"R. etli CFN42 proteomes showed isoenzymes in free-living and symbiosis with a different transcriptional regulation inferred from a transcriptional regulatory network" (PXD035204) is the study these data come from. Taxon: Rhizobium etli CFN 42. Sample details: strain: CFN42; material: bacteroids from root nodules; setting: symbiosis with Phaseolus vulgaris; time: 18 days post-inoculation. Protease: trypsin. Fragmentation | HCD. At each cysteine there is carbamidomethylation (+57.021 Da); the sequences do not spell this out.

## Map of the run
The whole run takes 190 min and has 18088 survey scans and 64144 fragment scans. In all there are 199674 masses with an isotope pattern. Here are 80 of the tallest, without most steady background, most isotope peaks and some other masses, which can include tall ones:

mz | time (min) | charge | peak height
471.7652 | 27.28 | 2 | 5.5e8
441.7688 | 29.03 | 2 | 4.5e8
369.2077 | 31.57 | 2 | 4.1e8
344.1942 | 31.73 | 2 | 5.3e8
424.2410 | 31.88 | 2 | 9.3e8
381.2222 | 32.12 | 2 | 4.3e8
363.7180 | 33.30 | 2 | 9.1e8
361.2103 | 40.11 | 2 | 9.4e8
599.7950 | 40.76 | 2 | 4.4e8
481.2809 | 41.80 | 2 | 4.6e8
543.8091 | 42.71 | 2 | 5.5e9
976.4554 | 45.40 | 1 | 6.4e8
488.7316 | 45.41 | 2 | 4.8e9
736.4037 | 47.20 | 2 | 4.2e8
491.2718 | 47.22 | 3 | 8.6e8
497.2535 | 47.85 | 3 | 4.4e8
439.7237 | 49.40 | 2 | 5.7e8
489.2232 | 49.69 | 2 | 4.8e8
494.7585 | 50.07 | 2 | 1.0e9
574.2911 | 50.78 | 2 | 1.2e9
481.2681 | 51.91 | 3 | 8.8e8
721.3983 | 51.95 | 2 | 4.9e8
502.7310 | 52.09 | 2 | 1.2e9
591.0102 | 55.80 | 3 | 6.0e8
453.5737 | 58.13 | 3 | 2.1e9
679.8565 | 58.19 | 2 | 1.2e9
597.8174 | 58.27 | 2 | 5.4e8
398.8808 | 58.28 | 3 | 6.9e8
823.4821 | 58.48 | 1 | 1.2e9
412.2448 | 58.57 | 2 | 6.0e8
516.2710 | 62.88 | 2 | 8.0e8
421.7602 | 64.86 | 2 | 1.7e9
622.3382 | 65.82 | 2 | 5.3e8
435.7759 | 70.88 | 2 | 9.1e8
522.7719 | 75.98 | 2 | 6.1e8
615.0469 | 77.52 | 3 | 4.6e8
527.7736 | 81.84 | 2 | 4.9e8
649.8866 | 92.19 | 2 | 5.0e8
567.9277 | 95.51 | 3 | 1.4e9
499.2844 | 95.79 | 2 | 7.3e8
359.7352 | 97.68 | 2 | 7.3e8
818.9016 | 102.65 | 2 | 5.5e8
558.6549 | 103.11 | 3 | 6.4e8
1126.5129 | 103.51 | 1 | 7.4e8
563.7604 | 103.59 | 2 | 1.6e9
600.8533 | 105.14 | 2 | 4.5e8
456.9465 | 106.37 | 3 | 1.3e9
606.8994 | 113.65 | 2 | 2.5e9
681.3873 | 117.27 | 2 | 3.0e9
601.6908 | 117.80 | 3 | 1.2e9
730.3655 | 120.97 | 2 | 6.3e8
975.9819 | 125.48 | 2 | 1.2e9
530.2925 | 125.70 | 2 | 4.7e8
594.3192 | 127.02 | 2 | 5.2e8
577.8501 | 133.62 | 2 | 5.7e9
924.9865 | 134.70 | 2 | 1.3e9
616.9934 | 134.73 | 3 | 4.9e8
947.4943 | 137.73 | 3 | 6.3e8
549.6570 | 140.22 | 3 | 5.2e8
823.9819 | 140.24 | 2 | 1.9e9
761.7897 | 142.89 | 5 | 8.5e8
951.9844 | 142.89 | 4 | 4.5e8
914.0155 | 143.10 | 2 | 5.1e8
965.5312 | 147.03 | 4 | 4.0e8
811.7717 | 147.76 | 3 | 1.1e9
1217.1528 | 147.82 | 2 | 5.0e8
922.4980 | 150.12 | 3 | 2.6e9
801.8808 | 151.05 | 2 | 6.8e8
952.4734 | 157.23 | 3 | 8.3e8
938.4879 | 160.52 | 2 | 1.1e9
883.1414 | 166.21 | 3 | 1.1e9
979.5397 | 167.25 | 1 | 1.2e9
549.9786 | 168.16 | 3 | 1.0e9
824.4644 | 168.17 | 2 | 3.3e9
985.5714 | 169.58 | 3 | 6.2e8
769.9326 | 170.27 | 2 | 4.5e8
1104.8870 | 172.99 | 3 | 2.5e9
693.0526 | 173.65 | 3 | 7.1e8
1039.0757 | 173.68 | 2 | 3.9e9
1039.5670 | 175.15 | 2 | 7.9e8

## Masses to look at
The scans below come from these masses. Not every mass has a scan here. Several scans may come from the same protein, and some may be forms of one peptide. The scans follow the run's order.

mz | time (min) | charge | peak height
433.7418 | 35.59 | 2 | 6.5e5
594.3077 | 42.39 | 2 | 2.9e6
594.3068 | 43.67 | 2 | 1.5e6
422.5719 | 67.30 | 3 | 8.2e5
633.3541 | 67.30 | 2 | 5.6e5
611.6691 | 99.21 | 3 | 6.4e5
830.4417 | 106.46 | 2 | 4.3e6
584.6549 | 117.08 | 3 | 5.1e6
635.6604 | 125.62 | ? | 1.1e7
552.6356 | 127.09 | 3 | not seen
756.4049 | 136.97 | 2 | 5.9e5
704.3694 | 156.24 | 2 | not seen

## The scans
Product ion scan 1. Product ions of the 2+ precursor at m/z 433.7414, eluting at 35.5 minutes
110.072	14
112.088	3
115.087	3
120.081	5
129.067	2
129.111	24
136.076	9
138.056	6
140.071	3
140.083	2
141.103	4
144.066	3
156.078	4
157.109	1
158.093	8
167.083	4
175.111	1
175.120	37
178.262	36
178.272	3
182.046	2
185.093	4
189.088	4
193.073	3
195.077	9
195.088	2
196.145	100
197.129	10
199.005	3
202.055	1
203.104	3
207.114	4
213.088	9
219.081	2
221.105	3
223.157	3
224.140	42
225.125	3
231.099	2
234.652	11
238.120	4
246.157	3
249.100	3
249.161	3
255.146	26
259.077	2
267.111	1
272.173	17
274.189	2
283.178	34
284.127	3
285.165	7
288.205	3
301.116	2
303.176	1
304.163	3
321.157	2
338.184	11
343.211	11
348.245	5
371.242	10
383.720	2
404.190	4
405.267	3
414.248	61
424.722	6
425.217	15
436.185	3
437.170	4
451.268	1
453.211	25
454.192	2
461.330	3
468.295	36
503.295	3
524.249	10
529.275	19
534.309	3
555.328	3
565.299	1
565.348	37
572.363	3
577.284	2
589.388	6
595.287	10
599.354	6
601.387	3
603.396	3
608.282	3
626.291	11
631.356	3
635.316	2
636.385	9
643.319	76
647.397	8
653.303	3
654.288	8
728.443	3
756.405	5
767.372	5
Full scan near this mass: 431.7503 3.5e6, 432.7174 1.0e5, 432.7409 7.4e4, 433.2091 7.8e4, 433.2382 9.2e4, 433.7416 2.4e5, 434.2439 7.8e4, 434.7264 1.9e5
Sequence: ETAPPPVR
Probability: 99%
Also possible: none
From: Histidine ammonia-lyase protein (hutHe2, Q2K075)
Peak assignments: y1 175.120 | y5 565.348 | y4 468.295 | y5^2 283.178 | y4^2 234.652 | y3 371.242 | y6 636.385 | b2-H2O 213.088 | y1-NH3 158.093 | b3-H2O 284.127 | immonium R-NH3 112.088 | a2 203.104 | b2 231.099 | y2 274.189 | y4-NH3 451.268 | y1-H2O 157.109

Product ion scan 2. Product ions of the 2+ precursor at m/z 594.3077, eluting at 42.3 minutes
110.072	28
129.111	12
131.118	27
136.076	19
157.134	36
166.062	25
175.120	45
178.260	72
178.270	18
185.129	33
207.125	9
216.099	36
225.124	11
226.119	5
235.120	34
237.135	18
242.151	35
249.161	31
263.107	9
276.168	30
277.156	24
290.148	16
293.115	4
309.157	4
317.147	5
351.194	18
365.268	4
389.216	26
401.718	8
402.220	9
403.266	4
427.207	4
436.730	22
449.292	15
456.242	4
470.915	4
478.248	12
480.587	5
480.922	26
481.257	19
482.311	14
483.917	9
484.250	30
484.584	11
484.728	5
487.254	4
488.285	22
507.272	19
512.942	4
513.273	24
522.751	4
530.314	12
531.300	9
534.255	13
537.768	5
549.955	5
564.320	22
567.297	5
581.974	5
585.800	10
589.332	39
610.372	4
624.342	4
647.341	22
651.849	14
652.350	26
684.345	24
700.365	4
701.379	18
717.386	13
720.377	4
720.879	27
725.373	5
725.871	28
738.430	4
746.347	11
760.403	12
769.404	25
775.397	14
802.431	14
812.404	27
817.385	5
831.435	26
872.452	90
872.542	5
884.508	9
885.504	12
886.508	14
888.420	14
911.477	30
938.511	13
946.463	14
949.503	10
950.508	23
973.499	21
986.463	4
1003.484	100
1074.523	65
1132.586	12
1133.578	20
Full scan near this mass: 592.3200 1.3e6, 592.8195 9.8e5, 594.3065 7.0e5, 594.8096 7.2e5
Sequence: IAGDNQTVVDR
Probability: 99%
Also possible: none
From: Probable pyrroline-5-carboxylate reductase protein (RHE_PF00430, Q2JYL6)
Peak assignments: y9 1003.484 | y10 1074.523 | y1 175.120 | y5 589.332 | a2 157.134 | b3 242.151 | b2 185.129 | y3 389.216 | y7 831.435 | y4 488.285 | y2 290.148 | y8 946.463 | y6 717.386 | precursor-NH3^2 585.800 | y10^2 537.768 | y9-NH3 986.463 | y6-NH3 700.365
Likely also present: IYVQSGIHDR (2+), giving b2 277.156 | y3 427.207 | y6 684.345 | y7 812.404 | y8 911.477

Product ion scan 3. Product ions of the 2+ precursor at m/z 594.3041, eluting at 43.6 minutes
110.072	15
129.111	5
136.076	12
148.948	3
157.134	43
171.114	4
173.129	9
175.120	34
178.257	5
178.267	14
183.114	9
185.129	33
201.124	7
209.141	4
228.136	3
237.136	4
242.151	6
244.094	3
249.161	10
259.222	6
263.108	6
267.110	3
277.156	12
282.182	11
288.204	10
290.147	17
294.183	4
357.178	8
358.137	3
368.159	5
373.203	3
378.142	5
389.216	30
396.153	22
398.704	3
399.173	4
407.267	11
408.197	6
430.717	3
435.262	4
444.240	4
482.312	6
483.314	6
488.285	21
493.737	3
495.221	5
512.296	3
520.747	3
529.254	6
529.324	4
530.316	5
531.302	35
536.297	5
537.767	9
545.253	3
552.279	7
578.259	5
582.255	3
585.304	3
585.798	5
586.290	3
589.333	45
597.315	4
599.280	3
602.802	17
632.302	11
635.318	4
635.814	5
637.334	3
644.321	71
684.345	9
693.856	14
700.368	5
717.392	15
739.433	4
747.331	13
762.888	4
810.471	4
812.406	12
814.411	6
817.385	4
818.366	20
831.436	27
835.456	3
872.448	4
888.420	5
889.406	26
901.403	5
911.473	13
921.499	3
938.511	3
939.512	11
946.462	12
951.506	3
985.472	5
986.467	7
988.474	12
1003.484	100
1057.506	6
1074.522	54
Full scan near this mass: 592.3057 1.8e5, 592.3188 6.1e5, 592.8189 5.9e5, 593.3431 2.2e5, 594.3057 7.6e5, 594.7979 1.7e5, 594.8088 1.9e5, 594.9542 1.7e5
The same precursor as scan 2. Shared peaks include that scan's y4, y5, y6, y7, y8, y9, y10 and y10^2.
Sequence: IAGDNQTVVDR
Probability: 99%
Also possible: none
From: Probable pyrroline-5-carboxylate reductase protein (RHE_PF00430, Q2JYL6)
Peak assignments: y9 1003.484 | y10 1074.522 | y5 589.333 | a2 157.134 | y1 175.120 | b2 185.129 | y3 389.216 | y7 831.436 | y4 488.285 | y2 290.147 | y6 717.392 | y8 946.462 | internal-TV-H2O 183.114 | internal-TV-CO 173.129 | y10^2 537.767 | b4 357.178 | y9-NH3 986.467 | internal-TV 201.124 | y10-NH3^2 529.254 | b3 242.151 | y7-NH3 814.411 | precursor-NH3^2 585.798 | y9-H2O 985.472 | y6-NH3 700.368 | b6-NH3 582.255 | internal-AGD 244.094 | internal-DNQ 358.137 | b6 599.280 | y9-NH3^2 493.737 | precursor-H2O^2 585.304

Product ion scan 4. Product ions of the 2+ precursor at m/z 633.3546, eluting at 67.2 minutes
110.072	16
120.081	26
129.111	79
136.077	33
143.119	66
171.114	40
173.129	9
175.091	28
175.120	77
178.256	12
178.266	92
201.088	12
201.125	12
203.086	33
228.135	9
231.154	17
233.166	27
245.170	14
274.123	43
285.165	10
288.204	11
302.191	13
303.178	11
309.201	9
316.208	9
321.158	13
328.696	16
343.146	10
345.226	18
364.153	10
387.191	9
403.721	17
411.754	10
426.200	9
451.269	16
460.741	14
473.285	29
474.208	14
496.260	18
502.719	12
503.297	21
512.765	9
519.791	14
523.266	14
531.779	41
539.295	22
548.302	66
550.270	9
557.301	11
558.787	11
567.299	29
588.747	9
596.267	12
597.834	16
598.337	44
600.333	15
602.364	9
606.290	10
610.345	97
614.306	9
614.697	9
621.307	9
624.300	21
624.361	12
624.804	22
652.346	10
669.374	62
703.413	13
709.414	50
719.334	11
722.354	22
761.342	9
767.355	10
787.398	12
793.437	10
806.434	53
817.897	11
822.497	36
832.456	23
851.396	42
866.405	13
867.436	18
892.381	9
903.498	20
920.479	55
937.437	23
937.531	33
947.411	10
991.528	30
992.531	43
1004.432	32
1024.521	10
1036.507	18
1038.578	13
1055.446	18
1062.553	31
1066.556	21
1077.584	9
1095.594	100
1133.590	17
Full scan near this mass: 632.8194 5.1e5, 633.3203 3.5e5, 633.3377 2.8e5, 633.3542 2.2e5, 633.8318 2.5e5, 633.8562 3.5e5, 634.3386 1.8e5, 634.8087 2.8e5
Sequence: AVGTDLVHQAVR
Probability: 99%
Also possible: none
From: Histidine ammonia-lyase protein (hutHe2, Q2K075)
Peak assignments: y10 1095.594 | y5 610.345 | y1 175.120 | a2 143.119 | y10^2 548.302 | y6 709.414 | b10 992.531 | b2 171.114 | y7 822.497 | y8 937.531 | y4 473.285 | y10-H2O^2 539.295 | y3 345.226 | y11^2 597.834 | immonium H 110.072 | y9^2 519.791 | y9 1038.578 | b6 557.301 | y7^2 411.754 | y10-H2O 1077.584 | b5-H2O 426.200 | b3 228.135 | internal-GTDL 387.191
Likely also present: MAAANHAFYLR (2+), giving b2 203.086 | b3 274.123 | y2 288.204 | y3 451.269 | b6 596.267 | y4 598.337 | y5 669.374 | y6 806.434 | y7 920.479 | y9 1062.553 | y10 1133.590

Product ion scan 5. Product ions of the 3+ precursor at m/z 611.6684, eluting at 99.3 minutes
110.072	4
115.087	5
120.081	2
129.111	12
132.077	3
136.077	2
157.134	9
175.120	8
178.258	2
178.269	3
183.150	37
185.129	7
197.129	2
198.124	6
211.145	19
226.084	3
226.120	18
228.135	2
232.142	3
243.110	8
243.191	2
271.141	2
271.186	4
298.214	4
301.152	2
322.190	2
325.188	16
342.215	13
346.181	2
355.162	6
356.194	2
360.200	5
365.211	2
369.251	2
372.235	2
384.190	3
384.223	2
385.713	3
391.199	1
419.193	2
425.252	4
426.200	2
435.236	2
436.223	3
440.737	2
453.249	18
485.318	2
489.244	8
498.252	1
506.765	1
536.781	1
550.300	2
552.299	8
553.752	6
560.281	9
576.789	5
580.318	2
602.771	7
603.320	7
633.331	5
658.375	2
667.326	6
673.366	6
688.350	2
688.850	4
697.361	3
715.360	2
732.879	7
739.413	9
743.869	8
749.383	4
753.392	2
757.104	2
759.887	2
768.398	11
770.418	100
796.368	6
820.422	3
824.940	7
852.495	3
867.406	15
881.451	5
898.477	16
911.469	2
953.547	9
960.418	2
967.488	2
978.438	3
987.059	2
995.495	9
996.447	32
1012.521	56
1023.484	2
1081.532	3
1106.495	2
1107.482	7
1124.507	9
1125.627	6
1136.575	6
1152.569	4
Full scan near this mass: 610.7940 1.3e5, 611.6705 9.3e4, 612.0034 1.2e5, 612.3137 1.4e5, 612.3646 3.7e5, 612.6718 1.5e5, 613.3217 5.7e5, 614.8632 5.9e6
Sequence: AIIAAQIANFAHGHSGVR
Probability: 90%
Also possible: none
From: Histidine ammonia-lyase protein (hutHe2, Q2K075)
Peak assignments: y15^2 768.398 | a2 157.134 | y1 175.120 | b2 185.129 | y14^2 732.879 | y16^2 824.940 | y12^2 633.331 | y11^2 576.789 | y11 1152.569 | immonium H 110.072 | y13-NH3^2 688.850 | b3 298.214 | y7 749.383 | y13^2 697.361 | y10 1081.532 | y8 820.422 | immonium F 120.081 | y9 967.488 | y13-H2O^2 688.350 | y16^3 550.300 | y15-NH3^2 759.887 | b4 369.251

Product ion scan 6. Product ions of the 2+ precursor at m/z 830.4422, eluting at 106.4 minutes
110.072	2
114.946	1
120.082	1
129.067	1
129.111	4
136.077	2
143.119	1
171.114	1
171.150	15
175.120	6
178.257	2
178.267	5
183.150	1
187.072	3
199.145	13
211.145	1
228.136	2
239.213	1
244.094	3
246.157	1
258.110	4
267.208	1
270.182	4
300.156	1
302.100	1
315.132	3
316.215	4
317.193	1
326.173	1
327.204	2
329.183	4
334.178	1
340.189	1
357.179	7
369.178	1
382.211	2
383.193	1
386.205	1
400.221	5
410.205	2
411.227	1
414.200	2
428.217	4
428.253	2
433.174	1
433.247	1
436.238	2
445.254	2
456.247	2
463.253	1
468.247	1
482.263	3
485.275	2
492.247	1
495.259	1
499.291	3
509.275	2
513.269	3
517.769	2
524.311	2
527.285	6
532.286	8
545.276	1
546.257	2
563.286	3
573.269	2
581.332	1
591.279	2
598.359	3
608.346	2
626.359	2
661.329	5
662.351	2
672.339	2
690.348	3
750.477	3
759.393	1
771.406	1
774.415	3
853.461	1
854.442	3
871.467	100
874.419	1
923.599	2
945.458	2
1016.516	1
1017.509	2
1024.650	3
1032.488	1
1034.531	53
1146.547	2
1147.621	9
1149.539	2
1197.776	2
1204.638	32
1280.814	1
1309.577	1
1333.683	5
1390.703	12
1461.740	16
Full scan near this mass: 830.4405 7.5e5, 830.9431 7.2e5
Sequence: VVAGEGLYPIESQAAR
Probability: 99%
Also possible: none
From: Carboxyphosphonoenolpyruvate phosphonomutase protein (RHE_CH00424, Q2KD40)
Peak assignments: y8 871.467 | y9 1034.531 | y11 1204.638 | y14 1461.740 | a2 171.150 | b2 199.145 | y13 1390.703 | y10 1147.621 | y5 532.286 | internal-VAGE 357.179 | y1 175.120 | y12 1333.683 | y6 661.329 | internal-AGE 258.110 | b3 270.182 | internal-AGEG 315.132 | internal-GE 187.072 | a7 598.359 | internal-GEG 244.094 | y8-NH3 854.442 | y7 774.415 | b6 513.269 | b7 626.359 | y8^2 436.238 | b4 327.204 | immonium Y 136.077 | y9^2 517.769 | b5 456.247 | internal-VAG 228.136 | y9-NH3 1017.509 | b7-H2O 608.346 | y4 445.254 | a5 428.253 | a6 485.275 | y2 246.157 | internal-GLY 334.178 | y3 317.193 | b6-H2O 495.259 | internal-PIE 340.189 | internal-VA-CO 143.119 | b8-H2O 771.406 | internal-VA 171.114 | y8-H2O 853.461 | internal-AG 129.067 | y9-H2O 1016.516 | internal-PI-CO 183.150 | internal-EGL 300.156 | internal-PI 211.145

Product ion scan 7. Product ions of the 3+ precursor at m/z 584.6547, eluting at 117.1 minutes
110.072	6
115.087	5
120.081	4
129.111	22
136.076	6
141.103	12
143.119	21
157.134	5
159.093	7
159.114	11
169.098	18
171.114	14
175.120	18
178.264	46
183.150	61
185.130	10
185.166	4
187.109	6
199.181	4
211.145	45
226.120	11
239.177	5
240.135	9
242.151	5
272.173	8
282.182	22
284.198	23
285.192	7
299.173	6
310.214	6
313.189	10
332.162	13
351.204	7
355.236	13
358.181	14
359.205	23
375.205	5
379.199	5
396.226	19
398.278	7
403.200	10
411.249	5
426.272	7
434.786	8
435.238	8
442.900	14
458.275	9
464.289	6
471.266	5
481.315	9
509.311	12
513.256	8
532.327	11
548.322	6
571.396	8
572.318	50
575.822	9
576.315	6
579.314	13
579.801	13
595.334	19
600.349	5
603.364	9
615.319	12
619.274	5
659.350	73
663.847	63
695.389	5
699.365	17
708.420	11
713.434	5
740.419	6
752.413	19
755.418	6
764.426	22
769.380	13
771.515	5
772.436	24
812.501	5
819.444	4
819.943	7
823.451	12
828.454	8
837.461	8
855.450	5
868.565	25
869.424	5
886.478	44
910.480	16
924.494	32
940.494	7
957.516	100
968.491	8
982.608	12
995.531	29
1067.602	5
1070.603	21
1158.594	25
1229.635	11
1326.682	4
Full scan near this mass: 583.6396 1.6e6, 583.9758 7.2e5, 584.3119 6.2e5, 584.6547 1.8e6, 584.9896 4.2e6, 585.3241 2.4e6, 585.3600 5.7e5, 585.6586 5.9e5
Sequence: GLLAAPAYASEIHVSPR
Probability: 99%
Also possible: none
From: Probable pyrroline-5-carboxylate reductase protein (RHE_PF00430, Q2JYL6)
Peak assignments: y12^2 663.847 | y8 924.494 | y9 995.531 | y10 1158.594 | y3 359.205 | b3 284.198 | a2 143.119 | y5 595.334 | y1 175.120 | y13^2 699.365 | b2 171.114 | y10^2 579.801 | b4 355.236 | internal-PAY 332.162 | y11^2 615.319 | y6 708.420 | y11 1229.635 | internal-APAY 403.200 | y4 458.275 | internal-AAP 240.135 | y7 837.461 | y2 272.173 | a5 398.278 | b5 426.272 | immonium Y 136.076 | immonium H 110.072 | internal-PAYASE 619.274 | y7-H2O 819.444 | y12 1326.682
Likely also present: GGAAVVLGALSPR (2+), giving y6 600.349 | y7 713.434 | y8 812.501 | y10 982.608

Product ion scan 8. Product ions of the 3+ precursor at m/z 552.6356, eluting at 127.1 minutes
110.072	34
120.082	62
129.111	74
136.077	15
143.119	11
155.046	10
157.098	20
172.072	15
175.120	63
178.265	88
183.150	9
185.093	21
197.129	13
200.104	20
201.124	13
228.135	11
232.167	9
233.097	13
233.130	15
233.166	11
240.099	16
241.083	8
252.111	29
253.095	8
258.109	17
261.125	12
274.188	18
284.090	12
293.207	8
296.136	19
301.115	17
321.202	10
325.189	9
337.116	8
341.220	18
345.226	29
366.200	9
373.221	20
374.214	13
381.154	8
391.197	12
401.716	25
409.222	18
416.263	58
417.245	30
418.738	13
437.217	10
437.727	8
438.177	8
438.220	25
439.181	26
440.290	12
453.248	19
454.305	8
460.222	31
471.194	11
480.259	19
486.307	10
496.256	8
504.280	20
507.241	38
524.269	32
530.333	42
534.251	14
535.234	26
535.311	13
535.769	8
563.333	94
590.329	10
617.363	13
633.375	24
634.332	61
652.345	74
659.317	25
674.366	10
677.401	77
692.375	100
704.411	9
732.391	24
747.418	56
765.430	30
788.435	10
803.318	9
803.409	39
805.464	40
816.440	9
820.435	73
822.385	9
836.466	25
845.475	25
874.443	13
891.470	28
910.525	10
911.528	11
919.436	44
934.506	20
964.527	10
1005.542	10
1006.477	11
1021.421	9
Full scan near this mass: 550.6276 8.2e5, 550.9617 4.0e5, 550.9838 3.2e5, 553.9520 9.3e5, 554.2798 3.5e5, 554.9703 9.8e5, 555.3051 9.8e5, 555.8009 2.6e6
Sequence: SAHIAATLAQEFAAVR
Probability: 99%
Also possible: none
From: Probable pyrroline-5-carboxylate reductase protein (RHE_PF00430, Q2JYL6)
Peak assignments: y6 692.375 | y5 563.333 | b7 652.345 | y7 820.435 | y1 175.120 | immonium F 120.082 | b7-H2O 634.332 | y4 416.263 | b8-H2O 747.418 | y7-NH3 803.409 | immonium H 110.072 | b8 765.430 | y3 345.226 | y8 891.470 | b9 836.466 | y7-H2O^2 401.716 | b15-H2O^2 732.391 | internal-AQ 200.104 | b3 296.136 | b5 480.259 | b4 409.222 | y2 274.188 | internal-QE 258.109 | internal-QE-H2O 240.099 | y8-NH3 874.443 | b9^2 418.738 | b8-H2O^2 374.214 | y6-H2O 674.366 | b10 964.527 | y8-NH3^2 437.727

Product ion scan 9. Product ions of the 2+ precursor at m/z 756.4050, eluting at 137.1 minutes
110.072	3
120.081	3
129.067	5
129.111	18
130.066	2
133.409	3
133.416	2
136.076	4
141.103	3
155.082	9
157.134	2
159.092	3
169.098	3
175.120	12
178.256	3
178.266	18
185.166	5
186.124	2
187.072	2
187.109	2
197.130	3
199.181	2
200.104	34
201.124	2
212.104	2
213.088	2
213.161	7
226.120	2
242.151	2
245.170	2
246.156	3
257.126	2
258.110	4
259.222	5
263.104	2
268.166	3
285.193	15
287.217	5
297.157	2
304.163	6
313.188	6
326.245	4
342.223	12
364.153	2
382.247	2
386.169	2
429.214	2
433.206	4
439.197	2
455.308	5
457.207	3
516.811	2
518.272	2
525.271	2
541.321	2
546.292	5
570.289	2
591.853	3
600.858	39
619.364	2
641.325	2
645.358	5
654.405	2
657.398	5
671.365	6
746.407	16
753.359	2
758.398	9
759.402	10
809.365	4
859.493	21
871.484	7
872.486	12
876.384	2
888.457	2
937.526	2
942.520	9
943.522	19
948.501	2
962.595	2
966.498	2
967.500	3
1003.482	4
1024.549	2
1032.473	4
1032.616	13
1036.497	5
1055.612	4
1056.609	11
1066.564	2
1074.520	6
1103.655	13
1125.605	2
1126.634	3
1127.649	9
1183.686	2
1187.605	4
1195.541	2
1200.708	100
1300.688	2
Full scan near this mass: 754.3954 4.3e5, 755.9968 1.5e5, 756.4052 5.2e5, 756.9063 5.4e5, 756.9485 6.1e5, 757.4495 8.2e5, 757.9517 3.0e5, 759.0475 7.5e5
Sequence: AGAGEALALSPAAWAR
Probability: 99%
Also possible: none
From: Histidine ammonia-lyase protein (hutHe2, Q2K075)
Peak assignments: b3 200.104 | y1 175.120 | y7 758.398 | y9 942.520 | y8 871.484 | y6 671.365 | b2 129.067 | y10 1055.612 | y2 246.156 | y11 1126.634 | immonium W 159.092 | b6 457.207 | b6-H2O 439.197 | b7 570.289 | a6 429.214 | b4 257.126 | b5 386.169 | b8 641.325

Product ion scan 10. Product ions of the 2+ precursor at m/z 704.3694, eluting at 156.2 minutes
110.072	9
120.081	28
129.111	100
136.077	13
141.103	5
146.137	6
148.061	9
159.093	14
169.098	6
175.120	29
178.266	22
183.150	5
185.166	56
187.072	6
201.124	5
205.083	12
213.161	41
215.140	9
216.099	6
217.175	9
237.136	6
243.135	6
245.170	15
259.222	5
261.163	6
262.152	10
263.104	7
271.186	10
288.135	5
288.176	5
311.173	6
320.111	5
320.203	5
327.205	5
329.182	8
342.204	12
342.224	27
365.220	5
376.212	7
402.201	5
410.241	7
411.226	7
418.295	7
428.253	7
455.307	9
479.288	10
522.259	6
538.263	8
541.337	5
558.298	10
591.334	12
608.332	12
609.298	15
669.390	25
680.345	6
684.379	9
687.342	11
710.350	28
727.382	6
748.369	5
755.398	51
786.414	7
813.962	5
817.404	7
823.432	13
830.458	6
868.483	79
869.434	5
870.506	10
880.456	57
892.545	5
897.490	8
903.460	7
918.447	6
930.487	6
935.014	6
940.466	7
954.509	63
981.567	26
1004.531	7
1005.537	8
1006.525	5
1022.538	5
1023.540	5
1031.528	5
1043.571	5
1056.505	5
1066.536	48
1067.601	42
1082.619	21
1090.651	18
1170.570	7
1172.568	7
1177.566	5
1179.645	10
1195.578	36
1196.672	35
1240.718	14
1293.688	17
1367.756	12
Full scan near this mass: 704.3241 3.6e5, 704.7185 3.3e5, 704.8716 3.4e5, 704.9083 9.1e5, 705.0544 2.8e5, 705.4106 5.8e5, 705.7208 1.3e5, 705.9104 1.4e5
Sequence: VLEWGLTAFESR
Probability: 99%
Also possible: none
From: serine-type D-Ala-D-Ala carboxypeptidase (dac, Q2K892)
Peak assignments: y8 880.456 | a2 185.166 | y9 1066.536 | b2 213.161 | y10 1195.578 | y1 175.120 | y6 710.350 | immonium F 120.081 | y5 609.298 | immonium W 159.093 | y7 823.432 | b3 342.204 | y2 262.152 | y4 538.263 | y10-H2O 1177.566

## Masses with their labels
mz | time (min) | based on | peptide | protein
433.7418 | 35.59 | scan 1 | ETAPPPVR | hutHe2
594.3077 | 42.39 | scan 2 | IAGDNQTVVDR | Probable pyrroline-5-carboxylate reductase protein (Q2JYL6)
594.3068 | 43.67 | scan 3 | IAGDNQTVVDR | Probable pyrroline-5-carboxylate reductase protein (Q2JYL6)
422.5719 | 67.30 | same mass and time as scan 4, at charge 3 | AVGTDLVHQAVR | hutHe2
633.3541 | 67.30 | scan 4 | AVGTDLVHQAVR | hutHe2
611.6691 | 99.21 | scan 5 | AIIAAQIANFAHGHSGVR | hutHe2
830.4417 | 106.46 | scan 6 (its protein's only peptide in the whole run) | VVAGEGLYPIESQAAR | Carboxyphosphonoenolpyruvate phosphonomutase protein (Q2KD40) (rests on one peptide)
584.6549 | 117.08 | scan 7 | GLLAAPAYASEIHVSPR | Probable pyrroline-5-carboxylate reductase protein (Q2JYL6)
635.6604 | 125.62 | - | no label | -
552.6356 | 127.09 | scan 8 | SAHIAATLAQEFAAVR | Probable pyrroline-5-carboxylate reductase protein (Q2JYL6)
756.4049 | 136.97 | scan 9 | AGAGEALALSPAAWAR | hutHe2
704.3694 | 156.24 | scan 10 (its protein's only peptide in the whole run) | VLEWGLTAFESR | dac (rests on one peptide)

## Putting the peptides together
- Scans 1, 4, 5 and 9: 4 peptides of Histidine ammonia-lyase protein (hutHe2, Q2K075). These scans cover residues 17-32, 96-113, 454-465 and 490-497 of its 497 residues.
- Scans 2, 3, 7 and 8: 3 peptides of Probable pyrroline-5-carboxylate reductase protein (RHE_PF00430, Q2JYL6). These scans cover residues 20-63 of its 260 residues.